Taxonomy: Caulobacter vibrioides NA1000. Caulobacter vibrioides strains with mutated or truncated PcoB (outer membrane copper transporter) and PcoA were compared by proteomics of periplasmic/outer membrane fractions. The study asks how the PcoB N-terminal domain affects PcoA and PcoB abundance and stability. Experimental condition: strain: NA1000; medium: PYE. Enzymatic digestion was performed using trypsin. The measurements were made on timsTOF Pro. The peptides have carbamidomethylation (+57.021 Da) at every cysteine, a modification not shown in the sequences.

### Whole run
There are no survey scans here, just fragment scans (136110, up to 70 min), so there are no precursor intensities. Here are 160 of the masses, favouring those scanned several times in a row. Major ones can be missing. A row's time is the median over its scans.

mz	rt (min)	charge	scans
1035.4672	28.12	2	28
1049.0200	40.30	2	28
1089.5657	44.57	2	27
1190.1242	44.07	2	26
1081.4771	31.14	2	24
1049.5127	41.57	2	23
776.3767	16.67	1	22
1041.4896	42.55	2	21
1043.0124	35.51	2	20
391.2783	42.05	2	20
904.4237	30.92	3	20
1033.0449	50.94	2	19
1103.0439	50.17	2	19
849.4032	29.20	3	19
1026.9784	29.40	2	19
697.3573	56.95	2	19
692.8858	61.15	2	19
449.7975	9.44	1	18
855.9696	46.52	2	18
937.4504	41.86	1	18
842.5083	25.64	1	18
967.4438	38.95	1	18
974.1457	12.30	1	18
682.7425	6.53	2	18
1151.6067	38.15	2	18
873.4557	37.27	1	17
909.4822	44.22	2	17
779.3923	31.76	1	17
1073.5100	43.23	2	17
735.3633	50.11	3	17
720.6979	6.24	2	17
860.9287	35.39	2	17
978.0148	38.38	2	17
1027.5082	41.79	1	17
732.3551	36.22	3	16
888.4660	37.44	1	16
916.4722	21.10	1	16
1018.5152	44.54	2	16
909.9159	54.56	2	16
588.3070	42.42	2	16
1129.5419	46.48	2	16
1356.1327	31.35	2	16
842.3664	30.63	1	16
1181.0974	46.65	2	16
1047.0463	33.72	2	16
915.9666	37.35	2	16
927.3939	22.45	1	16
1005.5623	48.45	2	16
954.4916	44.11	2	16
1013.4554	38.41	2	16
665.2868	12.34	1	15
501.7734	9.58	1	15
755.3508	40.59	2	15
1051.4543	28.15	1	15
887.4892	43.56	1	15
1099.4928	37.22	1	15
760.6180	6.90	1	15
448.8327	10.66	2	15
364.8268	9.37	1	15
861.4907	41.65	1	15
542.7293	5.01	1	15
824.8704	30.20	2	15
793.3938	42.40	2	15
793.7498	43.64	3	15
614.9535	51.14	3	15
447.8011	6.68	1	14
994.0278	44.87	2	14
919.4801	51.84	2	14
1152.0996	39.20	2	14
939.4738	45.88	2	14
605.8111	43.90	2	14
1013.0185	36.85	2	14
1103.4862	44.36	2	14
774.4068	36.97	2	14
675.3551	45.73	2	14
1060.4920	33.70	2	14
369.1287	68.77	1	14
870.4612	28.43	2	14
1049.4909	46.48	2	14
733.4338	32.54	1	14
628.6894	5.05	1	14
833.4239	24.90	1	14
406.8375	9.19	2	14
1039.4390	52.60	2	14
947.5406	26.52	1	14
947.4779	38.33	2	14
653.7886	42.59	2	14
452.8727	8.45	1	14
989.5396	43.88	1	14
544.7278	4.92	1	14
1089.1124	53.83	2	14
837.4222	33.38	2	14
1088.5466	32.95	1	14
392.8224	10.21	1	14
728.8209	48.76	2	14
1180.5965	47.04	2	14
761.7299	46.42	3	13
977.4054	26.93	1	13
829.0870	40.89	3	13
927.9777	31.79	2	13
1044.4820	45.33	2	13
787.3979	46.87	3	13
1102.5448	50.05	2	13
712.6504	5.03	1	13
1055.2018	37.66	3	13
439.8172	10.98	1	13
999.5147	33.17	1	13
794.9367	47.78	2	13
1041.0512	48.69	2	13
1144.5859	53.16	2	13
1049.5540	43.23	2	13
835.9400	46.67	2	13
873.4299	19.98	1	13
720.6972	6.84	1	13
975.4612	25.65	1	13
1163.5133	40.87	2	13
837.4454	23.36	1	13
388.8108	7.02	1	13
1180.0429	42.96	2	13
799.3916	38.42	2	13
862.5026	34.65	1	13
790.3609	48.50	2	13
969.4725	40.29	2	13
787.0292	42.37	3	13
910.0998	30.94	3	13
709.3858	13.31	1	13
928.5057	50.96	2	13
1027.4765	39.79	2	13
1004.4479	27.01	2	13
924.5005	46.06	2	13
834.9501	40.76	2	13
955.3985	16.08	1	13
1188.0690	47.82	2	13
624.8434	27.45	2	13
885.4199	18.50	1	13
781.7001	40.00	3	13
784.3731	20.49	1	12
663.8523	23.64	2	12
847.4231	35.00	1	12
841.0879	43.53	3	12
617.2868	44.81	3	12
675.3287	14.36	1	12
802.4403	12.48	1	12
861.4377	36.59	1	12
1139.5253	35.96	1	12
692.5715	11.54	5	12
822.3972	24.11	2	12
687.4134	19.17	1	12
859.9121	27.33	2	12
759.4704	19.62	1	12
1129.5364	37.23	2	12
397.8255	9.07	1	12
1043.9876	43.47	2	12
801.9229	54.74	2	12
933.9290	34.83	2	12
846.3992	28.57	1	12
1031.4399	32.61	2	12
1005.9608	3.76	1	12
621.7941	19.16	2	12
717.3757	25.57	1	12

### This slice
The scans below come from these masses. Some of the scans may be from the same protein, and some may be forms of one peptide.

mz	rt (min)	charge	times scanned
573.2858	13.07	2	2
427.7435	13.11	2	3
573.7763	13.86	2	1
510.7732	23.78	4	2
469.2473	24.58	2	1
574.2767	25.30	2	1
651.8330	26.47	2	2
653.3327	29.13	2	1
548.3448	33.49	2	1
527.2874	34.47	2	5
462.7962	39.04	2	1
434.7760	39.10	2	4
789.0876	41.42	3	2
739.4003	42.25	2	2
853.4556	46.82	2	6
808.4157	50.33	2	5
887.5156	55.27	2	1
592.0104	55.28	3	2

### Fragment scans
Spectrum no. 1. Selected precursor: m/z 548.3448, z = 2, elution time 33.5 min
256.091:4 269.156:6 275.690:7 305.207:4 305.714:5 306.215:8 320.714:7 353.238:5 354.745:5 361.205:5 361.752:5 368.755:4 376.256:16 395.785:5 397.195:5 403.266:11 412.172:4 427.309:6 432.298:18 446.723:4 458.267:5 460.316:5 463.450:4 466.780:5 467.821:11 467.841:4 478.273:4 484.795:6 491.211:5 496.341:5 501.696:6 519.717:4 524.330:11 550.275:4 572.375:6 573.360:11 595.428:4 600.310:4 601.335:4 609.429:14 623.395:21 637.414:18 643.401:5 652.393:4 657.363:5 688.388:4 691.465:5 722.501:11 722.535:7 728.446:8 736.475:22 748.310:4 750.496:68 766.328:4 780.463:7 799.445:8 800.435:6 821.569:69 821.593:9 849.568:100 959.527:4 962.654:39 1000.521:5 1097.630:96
Interpretation: ARKPALLVLD
Est. probability: 99%
Source protein: Nitrogen assimilation regulatory protein ntrX (ntrX, A0A0H3C963)
Identified fragments: 524.330 (b5), 637.414 (b6), 643.401 (y6), 722.501 (a7), 750.496 (b7), 821.569 (a8), 849.568 (b8), 962.654 (b9)

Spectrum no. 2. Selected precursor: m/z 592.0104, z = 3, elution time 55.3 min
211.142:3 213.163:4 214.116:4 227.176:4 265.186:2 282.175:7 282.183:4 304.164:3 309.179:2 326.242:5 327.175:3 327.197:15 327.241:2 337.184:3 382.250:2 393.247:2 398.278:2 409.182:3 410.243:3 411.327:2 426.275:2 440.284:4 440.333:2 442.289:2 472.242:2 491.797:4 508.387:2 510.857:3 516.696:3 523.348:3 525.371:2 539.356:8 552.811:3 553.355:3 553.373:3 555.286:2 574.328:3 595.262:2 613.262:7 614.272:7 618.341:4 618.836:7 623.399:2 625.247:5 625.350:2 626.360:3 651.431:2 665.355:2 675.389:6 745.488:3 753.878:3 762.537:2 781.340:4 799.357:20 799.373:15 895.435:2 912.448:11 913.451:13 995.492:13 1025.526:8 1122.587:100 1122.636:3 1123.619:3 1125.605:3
Interpretation: VNLVLIPILSVDGHER
Est. probability: 99%
Source protein: Peptidase, M14 family (CCNA_00313, A0A0H3C5L8)
Identified fragments: 211.142 (int(IP)), 214.116 (b2), 227.176 (int(LI)), 304.164 (y2), 326.242 (int(LVL)), 327.197 (b3), 398.278 (a4), 409.182 (int(VDGH)), 426.275 (b4), 440.284 (int(NLVL)), 539.356 (b5), 595.262 (y5-H2O), 613.262 (y5), 618.341 (y11^2), 625.350 (int(PILSVD)), 799.373 (y7), 895.435 (y8-NH3), 912.448 (y8), 913.451 (y8 iso1), 1025.526 (y9), 1122.587 (y10)

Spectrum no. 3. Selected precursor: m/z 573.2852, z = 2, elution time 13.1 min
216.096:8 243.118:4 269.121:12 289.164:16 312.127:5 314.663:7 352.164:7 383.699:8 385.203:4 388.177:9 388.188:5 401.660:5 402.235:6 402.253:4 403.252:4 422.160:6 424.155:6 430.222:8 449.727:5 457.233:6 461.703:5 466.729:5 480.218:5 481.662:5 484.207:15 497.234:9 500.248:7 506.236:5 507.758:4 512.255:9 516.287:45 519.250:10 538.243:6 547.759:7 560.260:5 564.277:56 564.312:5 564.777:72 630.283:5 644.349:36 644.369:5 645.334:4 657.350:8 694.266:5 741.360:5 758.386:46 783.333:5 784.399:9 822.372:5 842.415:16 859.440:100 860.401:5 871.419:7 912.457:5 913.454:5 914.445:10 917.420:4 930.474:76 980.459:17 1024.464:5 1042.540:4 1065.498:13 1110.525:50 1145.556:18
Interpretation: NTATNQNLNR
Est. probability: 99%
Source protein: Peptidase, M14 family (CCNA_00313, A0A0H3C5L8)
Identified fragments: 216.096 (b2), 269.121 (b3-H2O), 289.164 (y2), 388.188 (b4), 402.253 (y3), 430.222 (y7^2), 457.233 (y8-NH3^2), 484.207 (b5-H2O), 507.758 (y9-NH3^2), 516.287 (y4), 564.277 (precursor-H2O^2), 564.777 (precursor-NH3^2), 630.283 (b6), 644.349 (y5), 741.360 (y6-NH3), 758.386 (y6), 842.415 (y7-NH3), 859.440 (y7), 912.457 (y8-H2O), 913.454 (y8-NH3), 930.474 (y8)

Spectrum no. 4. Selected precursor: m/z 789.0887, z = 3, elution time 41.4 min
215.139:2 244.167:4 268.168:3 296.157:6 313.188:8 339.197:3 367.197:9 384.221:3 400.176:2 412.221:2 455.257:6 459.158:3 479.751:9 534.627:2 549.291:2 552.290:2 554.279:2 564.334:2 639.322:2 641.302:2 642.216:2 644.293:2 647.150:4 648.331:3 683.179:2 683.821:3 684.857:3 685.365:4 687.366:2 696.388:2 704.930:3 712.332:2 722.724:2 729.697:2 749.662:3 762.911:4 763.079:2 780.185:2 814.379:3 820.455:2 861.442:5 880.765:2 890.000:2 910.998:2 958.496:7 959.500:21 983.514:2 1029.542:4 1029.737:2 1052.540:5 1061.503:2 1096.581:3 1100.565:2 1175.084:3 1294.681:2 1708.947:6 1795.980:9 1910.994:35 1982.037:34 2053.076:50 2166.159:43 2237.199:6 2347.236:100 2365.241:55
Interpretation: QAIAADSALRPAEIPANFVADPK
Est. probability: 99%
Source protein: Peptidase, M14 family (CCNA_00313, A0A0H3C5L8)
Identified fragments: 244.167 (y2), 296.157 (b3-NH3), 313.188 (b3), 367.197 (b4-NH3), 384.221 (b4), 412.221 (y4-H2O), 455.257 (b5), 479.751 (y9^2), 639.322 (b7-H2O), 684.857 (y13^2), 722.724 (y21^3), 762.911 (y14^2), 861.442 (y8), 958.496 (y9), 959.500 (b19-H2O^2), 1052.540 (b21-H2O^2), 1294.681 (b13), 1708.947 (y16), 1795.980 (y17), 1910.994 (y18), 1982.037 (y19), 2053.076 (y20), 2166.159 (y21), 2237.199 (y22), 2365.241 (precursor)

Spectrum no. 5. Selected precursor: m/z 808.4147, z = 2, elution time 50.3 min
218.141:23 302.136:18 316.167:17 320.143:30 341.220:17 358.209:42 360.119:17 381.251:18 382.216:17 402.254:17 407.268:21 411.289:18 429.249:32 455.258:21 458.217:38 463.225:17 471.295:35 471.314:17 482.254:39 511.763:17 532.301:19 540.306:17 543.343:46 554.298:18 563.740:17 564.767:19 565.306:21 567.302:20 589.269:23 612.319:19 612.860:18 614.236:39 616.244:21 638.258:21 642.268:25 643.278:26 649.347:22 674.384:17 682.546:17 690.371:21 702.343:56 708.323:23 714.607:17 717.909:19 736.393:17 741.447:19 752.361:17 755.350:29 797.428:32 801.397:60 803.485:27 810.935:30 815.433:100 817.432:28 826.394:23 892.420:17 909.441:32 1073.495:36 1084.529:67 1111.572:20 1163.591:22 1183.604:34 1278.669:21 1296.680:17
Interpretation: MLILASGEPGDVITAE
Est. probability: 75%
Source protein: Nitrogen assimilation regulatory protein ntrX (ntrX, A0A0H3C963), if the peptide is right
Identified fragments: 302.136 (y3-H2O), 320.143 (y3), 358.209 (b3), 471.295 (b4), 532.301 (y5), 797.428 (b8-H2O), 801.397 (y8), 815.433 (b8), 1084.529 (b11), 1183.604 (b12), 1278.669 (b13-H2O), 1296.680 (b13)

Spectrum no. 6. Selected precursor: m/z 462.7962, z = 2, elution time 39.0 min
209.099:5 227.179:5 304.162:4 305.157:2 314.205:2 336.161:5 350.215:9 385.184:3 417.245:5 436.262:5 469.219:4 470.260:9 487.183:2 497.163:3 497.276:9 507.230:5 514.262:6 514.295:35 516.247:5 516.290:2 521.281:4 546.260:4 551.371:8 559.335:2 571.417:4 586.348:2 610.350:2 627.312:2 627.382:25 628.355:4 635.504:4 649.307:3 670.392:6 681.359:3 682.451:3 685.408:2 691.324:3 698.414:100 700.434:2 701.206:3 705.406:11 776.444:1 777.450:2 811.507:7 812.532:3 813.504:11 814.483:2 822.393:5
Interpretation: IIALPLRE
Est. probability: 99%
Source protein: Nitrogen assimilation regulatory protein ntrX (ntrX, A0A0H3C963)
Identified fragments: 227.179 (b2), 304.162 (y2), 417.245 (y3), 497.276 (y4-NH3), 514.295 (y4), 610.350 (y5-NH3), 627.382 (y5), 698.414 (y6), 811.507 (y7)

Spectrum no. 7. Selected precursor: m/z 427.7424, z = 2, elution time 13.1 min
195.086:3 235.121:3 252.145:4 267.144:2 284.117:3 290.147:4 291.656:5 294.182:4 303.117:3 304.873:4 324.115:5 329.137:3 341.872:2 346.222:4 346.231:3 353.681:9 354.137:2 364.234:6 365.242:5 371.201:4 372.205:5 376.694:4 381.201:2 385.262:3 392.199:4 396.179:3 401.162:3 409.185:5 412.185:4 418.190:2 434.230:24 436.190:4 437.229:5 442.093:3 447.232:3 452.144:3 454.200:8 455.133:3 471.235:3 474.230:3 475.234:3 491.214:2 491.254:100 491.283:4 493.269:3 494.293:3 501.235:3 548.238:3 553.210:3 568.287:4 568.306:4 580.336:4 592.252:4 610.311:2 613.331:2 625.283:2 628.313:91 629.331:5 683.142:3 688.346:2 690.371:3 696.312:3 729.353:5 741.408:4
Interpretation: LIHGASTR
Est. probability: 95%
Source protein: Nitrogen assimilation regulatory protein ntrX (ntrX, A0A0H3C963)
Identified fragments: 195.086 (int(HG)), 346.222 (b3-H2O), 364.234 (b3), 371.201 (y7^2), 434.230 (y4), 474.230 (y5-NH3), 491.254 (y5), 610.311 (y6-H2O), 628.313 (y6), 741.408 (y7)

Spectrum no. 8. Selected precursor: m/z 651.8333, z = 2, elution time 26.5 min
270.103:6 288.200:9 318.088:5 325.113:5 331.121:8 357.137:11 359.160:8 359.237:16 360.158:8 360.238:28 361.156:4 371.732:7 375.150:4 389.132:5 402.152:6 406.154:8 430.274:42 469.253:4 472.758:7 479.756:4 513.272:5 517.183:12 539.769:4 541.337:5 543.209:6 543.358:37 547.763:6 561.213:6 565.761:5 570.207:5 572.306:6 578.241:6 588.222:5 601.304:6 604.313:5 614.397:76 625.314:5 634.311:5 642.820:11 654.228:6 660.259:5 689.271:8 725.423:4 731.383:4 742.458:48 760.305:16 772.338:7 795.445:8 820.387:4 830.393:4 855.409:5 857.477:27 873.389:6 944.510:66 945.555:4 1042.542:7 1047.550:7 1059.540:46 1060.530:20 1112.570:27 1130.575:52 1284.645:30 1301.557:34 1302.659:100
Interpretation: TAADSDQALAAIR
Est. probability: 99%
Source protein: Nitrogen assimilation regulatory protein ntrX (ntrX, A0A0H3C963)
Identified fragments: 288.200 (y2), 331.121 (int(SDQ)), 359.160 (b4), 359.237 (y3), 371.732 (y7^2), 430.274 (y4), 472.758 (y9^2), 543.209 (b6-H2O), 543.358 (y5), 561.213 (b6), 601.304 (y12^2), 614.397 (y6), 642.820 (precursor-H2O^2), 689.271 (b7), 725.423 (y7-NH3), 742.458 (y7), 760.305 (b8), 857.477 (y8), 873.389 (b9), 944.510 (y9), 1059.540 (y10), 1112.570 (y11-H2O), 1130.575 (y11), 1302.659 (precursor)

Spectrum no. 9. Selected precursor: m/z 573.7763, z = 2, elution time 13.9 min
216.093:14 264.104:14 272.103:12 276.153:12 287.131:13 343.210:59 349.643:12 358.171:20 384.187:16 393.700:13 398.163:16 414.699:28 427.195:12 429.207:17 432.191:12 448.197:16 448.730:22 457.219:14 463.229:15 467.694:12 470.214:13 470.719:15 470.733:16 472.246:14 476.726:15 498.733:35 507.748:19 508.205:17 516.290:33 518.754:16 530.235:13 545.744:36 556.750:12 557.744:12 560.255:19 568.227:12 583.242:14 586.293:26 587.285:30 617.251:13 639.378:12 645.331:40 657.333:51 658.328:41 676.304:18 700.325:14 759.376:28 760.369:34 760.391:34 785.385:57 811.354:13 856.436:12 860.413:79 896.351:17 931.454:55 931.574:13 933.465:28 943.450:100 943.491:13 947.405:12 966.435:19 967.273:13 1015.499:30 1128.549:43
Against scan 3, this peptide measures about 0.98 Da heavier. The peaks in common include that scan's y4. Shifted by that mass: scan 3's y5 to 645.331, y6 to 759.376, y7 to 860.413, y8 to 931.454.
Interpretation: NTATNQ(+0.98)NLNR
Est. probability: 95%
Source protein: Peptidase, M14 family (CCNA_00313, A0A0H3C5L8)
Identified fragments: 287.131 (b3), 457.219 (y8-H2O^2), 507.748 (y9-H2O^2), 516.290 (y4), 645.331 (y5), 759.376 (y6), 860.413 (y7), 931.454 (y8), 1015.499 (y9-NH3)

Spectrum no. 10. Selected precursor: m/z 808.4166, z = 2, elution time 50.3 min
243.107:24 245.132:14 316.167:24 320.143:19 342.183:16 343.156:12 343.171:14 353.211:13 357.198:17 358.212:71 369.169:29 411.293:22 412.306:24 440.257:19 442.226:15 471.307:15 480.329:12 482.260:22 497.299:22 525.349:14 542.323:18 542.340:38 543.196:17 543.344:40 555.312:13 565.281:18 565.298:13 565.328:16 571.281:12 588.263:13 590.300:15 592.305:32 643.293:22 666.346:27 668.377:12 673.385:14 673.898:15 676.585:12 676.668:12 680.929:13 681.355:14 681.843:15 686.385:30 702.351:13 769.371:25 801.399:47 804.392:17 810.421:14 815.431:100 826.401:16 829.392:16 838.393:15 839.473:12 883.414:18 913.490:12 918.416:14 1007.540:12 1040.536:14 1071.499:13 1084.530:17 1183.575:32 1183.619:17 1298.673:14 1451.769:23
Interpretation: MLILASGEPGDVITAE
Est. probability: 99%
Source protein: Nitrogen assimilation regulatory protein ntrX (ntrX, A0A0H3C963)
Identified fragments: 245.132 (b2), 320.143 (y3), 358.212 (b3), 411.293 (int(LILA)), 471.307 (b4), 482.260 (int(PGDVI)), 542.340 (b5), 668.377 (b7-H2O), 686.385 (b7), 801.399 (y8), 815.431 (b8), 1084.530 (b11), 1183.619 (b12)

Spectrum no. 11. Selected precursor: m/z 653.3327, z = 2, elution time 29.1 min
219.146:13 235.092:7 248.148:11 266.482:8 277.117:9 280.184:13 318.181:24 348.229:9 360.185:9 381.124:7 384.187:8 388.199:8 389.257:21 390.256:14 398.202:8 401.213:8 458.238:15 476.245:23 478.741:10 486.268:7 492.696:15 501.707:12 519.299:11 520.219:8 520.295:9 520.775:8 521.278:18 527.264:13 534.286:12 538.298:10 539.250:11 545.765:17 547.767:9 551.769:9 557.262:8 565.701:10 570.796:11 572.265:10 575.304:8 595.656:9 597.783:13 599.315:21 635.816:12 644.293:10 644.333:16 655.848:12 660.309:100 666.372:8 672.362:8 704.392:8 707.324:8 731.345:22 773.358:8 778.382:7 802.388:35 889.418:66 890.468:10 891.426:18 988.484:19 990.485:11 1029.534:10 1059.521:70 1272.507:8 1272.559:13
Interpretation: FVAVSAAGMAPER
Est. probability: 99%
Source protein: Nitrogen assimilation regulatory protein ntrX (ntrX, A0A0H3C963)
Identified fragments: 219.146 (a2), 318.181 (b3), 384.187 (y3-NH3), 401.213 (y3), 486.268 (b5-H2O), 570.796 (y12-H2O^2), 644.333 (precursor-H2O^2), 660.309 (y6), 731.345 (y7), 802.388 (y8), 889.418 (y9), 988.484 (y10), 1059.521 (y11)

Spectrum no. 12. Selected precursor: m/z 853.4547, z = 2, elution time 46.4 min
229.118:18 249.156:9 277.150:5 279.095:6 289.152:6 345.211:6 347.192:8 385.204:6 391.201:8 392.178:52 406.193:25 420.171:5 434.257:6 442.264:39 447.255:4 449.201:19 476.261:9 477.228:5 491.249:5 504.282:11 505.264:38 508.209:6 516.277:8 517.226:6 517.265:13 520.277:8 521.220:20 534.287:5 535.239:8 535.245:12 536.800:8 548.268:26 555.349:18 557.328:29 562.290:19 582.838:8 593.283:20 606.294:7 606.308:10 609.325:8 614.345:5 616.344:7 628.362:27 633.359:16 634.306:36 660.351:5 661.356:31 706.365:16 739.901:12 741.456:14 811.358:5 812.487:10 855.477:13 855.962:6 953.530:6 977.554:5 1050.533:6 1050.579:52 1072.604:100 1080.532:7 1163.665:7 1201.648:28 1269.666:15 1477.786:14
Interpretation: VEYIEPYAIAPLAEK
Est. probability: 99%
Source protein: Peptidase, M14 family (CCNA_00313, A0A0H3C5L8)
Identified fragments: 229.118 (b2), 347.192 (y3), 392.178 (b3), 442.264 (y4-H2O), 505.264 (b4), 516.277 (int(PYAIA)), 535.239 (int(EYIE)), 536.800 (y10^2), 557.328 (y5), 606.308 (a5), 628.362 (y6), 634.306 (b5), 741.456 (y7), 812.487 (y8), 1072.604 (y10), 1201.648 (y11), 1477.786 (y13)

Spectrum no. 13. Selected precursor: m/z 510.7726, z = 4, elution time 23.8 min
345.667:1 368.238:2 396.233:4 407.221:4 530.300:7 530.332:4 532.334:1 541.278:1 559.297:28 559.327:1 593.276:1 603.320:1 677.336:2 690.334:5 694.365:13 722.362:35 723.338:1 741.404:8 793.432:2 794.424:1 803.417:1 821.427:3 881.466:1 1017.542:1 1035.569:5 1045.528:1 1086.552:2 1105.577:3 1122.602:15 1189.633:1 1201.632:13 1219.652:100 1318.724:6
Interpretation: RPAAYYVPSHRPDIIER
Est. probability: 90%
Source protein: Peptidase, M14 family (CCNA_00313, A0A0H3C5L8)
Identified fragments: 368.238 (a4), 396.233 (b4), 407.221 (y10^3), 530.332 (y4), 541.278 (b5-H2O), 559.297 (b5), 690.334 (int(PSHRPD)), 694.365 (a6), 722.362 (b6), 741.404 (y12^2), 793.432 (a7), 803.417 (b7-H2O), 821.427 (b7), 1017.542 (y8-H2O), 1035.569 (y8), 1105.577 (y9-NH3), 1122.602 (y9), 1201.632 (y10-H2O), 1219.652 (y10), 1318.724 (y11)

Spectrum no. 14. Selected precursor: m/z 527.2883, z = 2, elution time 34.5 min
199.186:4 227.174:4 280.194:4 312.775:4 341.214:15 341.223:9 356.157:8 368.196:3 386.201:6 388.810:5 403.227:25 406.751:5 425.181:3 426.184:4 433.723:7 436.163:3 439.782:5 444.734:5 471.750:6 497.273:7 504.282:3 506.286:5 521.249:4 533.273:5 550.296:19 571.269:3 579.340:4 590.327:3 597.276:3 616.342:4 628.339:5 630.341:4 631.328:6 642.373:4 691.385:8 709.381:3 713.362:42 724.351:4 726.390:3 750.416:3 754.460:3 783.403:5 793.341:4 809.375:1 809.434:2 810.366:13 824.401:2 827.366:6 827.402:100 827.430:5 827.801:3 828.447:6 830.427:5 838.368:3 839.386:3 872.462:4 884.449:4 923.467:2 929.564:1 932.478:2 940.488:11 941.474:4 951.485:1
Interpretation: LINYFVER
Est. probability: 99%
Source protein: Nitrogen assimilation regulatory protein ntrX (ntrX, A0A0H3C963)
Identified fragments: 227.174 (b2), 341.214 (b3), 386.201 (y3-NH3), 403.227 (y3), 425.181 (int(NYF)), 504.282 (b4), 533.273 (y4-NH3), 550.296 (y4), 713.362 (y5), 750.416 (b6), 810.366 (y6-NH3), 827.402 (y6), 923.467 (y7-NH3), 940.488 (y7)

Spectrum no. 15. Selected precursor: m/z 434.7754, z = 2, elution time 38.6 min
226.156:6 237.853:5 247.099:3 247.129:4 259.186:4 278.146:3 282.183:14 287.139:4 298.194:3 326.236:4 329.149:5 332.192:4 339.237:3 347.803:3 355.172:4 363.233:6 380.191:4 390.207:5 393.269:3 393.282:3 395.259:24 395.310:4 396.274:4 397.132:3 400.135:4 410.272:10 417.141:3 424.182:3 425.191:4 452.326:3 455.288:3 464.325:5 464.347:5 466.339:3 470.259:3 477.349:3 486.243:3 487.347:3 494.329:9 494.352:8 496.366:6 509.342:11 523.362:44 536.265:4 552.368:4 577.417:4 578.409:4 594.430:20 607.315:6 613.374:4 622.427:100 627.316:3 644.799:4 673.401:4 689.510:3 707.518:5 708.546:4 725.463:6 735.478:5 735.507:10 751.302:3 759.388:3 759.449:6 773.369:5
Against scan 1, this peptide measures about 227.14 Da lighter. Shifted by that mass: that scan's b6 to 410.272 (b4 here), b7 to 523.362 (b5 here), b8 to 622.427 (b6 here), b9 to 735.507 (b7 here).
Interpretation: KPALLVLD
Est. probability: 90%
Source protein: Nitrogen assimilation regulatory protein ntrX (ntrX, A0A0H3C963)
Identified fragments: 226.156 (b2), 247.129 (y2), 282.183 (int(PAL)), 410.272 (b4), 494.329 (int(PALLV)), 523.362 (b5), 594.430 (a6), 622.427 (b6), 707.518 (a7), 735.507 (b7)

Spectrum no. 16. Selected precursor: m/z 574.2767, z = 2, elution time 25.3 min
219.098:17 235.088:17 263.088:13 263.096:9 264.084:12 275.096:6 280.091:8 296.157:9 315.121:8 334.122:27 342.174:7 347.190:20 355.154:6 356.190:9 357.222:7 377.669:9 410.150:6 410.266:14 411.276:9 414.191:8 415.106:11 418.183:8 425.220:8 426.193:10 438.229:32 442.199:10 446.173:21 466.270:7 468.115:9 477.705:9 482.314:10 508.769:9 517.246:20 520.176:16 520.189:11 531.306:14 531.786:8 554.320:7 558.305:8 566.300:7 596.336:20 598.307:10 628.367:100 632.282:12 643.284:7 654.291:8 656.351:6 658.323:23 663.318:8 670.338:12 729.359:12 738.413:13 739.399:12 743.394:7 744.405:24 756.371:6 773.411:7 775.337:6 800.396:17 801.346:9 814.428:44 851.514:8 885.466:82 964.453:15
Interpretation: MMAADPALKAE
Est. probability: 99%
Source protein: Peptidase, M14 family (CCNA_00313, A0A0H3C5L8)
Identified fragments: 219.098 (y2), 263.088 (b2), 334.122 (b3), 347.190 (y3), 520.189 (b5), 531.306 (y5), 628.367 (y6), 743.394 (y7), 814.428 (y8), 885.466 (y9)

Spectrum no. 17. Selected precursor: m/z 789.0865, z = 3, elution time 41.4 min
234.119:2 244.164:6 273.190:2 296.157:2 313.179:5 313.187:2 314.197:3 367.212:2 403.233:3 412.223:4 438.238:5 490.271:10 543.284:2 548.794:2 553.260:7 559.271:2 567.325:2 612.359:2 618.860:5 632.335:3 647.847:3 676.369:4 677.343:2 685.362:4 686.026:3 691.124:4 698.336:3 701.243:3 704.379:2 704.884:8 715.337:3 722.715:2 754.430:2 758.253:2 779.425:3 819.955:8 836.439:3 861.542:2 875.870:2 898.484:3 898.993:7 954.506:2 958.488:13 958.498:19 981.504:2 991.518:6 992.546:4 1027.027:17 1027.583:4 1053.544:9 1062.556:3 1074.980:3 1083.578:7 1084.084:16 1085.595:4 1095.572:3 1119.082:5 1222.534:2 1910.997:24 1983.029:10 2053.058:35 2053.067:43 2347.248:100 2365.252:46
Same precursor as scan 4 and at about the same time. The peaks in common include that scan's b3, y2, y9, y18 and y20.
Interpretation: QAIAADSALRPAEIPANFVADPK
Est. probability: 90%
Source protein: Peptidase, M14 family (CCNA_00313, A0A0H3C5L8)
Identified fragments: 244.164 (y2), 296.157 (b3-NH3), 313.187 (b3), 412.223 (y4-H2O), 438.238 (b5-NH3), 490.271 (b10-H2O^2), 553.260 (b6-NH3), 647.847 (b13^2), 676.369 (y6), 704.379 (b14^2), 779.425 (b16-H2O^2), 836.439 (b17-H2O^2), 898.484 (y17^2), 958.498 (y9), 991.518 (y19^2), 1027.027 (y20^2), 1083.578 (y21^2), 1084.084 (y21^2 iso1), 1119.082 (y22^2), 1910.997 (y18), 2053.067 (y20), 2365.252 (precursor)

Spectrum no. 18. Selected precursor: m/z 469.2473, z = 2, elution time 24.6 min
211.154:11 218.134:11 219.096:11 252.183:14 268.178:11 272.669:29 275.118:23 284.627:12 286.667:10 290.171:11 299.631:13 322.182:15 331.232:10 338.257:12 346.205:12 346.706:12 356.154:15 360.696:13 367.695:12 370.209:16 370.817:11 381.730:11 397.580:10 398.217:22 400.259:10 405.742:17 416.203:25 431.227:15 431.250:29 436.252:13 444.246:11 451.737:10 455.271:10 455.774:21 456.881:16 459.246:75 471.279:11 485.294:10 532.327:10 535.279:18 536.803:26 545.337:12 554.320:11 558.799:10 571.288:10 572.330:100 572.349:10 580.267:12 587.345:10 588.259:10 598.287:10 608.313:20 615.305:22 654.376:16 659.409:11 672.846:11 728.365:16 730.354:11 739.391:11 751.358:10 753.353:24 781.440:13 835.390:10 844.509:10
Interpretation: ALHHLFAE
Est. probability: 90%
Source protein: DNA topoisomerase 4 subunit B (parE, O54479)
Identified fragments: 219.096 (y2), 286.667 (b5^2), 322.182 (b3), 398.217 (int(HLF)), 431.250 (a4), 459.246 (b4), 554.320 (b5-H2O), 572.330 (b5), 598.287 (y5-H2O), 753.353 (y6)

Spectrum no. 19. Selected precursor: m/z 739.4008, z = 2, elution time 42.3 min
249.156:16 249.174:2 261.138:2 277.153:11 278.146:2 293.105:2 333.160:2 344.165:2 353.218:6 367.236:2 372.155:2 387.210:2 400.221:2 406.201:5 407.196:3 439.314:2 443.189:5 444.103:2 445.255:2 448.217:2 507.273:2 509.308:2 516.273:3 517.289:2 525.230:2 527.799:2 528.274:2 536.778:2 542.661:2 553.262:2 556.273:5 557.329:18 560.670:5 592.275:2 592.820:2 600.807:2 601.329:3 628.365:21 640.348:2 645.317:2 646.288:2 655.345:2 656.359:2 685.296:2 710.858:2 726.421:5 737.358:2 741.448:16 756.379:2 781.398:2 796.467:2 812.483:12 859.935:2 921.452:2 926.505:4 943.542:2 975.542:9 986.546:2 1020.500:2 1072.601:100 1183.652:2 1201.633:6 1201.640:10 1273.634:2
Relative to scan 12, the neutral mass is about 228.11 Da lighter. Shared peaks include scan 12's y5, y6, y7, y8, y10 and y11. Shifted by that mass: scan 12's b4 to 277.153 (b2 here), b5 to 406.201 (b3 here).
Interpretation: YIEPYAIAPLAEK
Est. probability: 99%
Source protein: Peptidase, M14 family (CCNA_00313, A0A0H3C5L8)
Identified fragments: 249.156 (a2), 277.153 (b2), 353.218 (int(AIAP)), 406.201 (b3), 527.799 (y10-H2O^2), 557.329 (y5), 592.820 (y11-NH3^2), 601.329 (y11^2), 628.365 (y6), 737.358 (b6), 741.448 (y7), 812.483 (y8), 975.542 (y9), 1072.601 (y10), 1183.652 (y11-H2O), 1201.640 (y11)

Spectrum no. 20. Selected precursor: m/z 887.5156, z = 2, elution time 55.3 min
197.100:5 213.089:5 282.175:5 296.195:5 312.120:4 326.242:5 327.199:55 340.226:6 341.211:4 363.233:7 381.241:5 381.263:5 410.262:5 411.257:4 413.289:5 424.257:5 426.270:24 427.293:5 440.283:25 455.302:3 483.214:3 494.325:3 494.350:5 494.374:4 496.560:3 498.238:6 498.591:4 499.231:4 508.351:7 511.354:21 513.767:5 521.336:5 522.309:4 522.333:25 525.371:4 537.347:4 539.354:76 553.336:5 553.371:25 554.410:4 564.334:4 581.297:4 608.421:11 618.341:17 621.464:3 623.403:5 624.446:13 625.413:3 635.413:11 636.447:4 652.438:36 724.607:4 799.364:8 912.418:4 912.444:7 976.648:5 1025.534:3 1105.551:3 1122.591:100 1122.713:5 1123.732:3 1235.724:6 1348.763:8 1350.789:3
Same neutral mass as scan 2, at another charge and at about the same time. The peaks in common include that scan's b3, b4, b5, y7, y8, y9, y10 and y11^2.
Interpretation: VNLVLIPILSVDGHER
Est. probability: 99%
Source protein: Peptidase, M14 family (CCNA_00313, A0A0H3C5L8)
Identified fragments: 326.242 (int(LVL)), 327.199 (b3), 411.257 (int(PILS)), 426.270 (b4), 440.283 (int(NLVL)), 498.238 (y4), 511.354 (a5), 521.336 (b5-H2O), 522.333 (b5-NH3), 539.354 (b5), 618.341 (y11^2), 624.446 (a6), 635.413 (b6-NH3), 652.438 (b6), 799.364 (y7), 912.444 (y8), 1025.534 (y9), 1105.551 (y10-NH3), 1122.591 (y10), 1348.763 (y12)

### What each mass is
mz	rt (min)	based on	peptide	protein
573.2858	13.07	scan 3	NTATNQNLNR	Peptidase, M14 family (A0A0H3C5L8)
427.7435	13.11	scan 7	LIHGASTR	ntrX
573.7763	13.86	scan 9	NTATNQ(+0.98)NLNR	Peptidase, M14 family (A0A0H3C5L8)
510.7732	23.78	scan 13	RPAAYYVPSHRPDIIER	Peptidase, M14 family (A0A0H3C5L8)
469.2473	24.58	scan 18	ALHHLFAE	parE
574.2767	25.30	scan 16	MMAADPALKAE	Peptidase, M14 family (A0A0H3C5L8)
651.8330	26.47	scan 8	TAADSDQALAAIR	ntrX
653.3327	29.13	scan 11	FVAVSAAGMAPER	ntrX
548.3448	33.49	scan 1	ARKPALLVLD	ntrX
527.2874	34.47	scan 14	LINYFVER	ntrX
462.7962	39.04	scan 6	IIALPLRE	ntrX
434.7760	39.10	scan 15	KPALLVLD	ntrX
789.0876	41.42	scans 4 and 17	QAIAADSALRPAEIPANFVADPK	Peptidase, M14 family (A0A0H3C5L8)
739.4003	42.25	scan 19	YIEPYAIAPLAEK	Peptidase, M14 family (A0A0H3C5L8)
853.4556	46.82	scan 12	VEYIEPYAIAPLAEK	Peptidase, M14 family (A0A0H3C5L8)
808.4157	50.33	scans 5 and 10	MLILASGEPGDVITAE	ntrX
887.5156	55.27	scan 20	VNLVLIPILSVDGHER	Peptidase, M14 family (A0A0H3C5L8)
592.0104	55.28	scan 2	VNLVLIPILSVDGHER	Peptidase, M14 family (A0A0H3C5L8)

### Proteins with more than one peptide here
- Scans 1, 6, 7, 8, 10, 11, 14 and 15: 8 peptides of Nitrogen assimilation regulatory protein ntrX (ntrX, A0A0H3C963). These scans cover residues 31-53, 182-189, 194-206, 320-327, 366-381 and 402-409 of its 462 residues. Scan 5 may belong here too.
- Scans 2, 3, 4, 9, 12, 13, 16, 17, 19 and 20: 7 peptides of Peptidase, M14 family (CCNA_00313, A0A0H3C5L8). These scans cover residues 157-172, 191-200, 355-377, 428-444 and 540-565 of its 609 residues.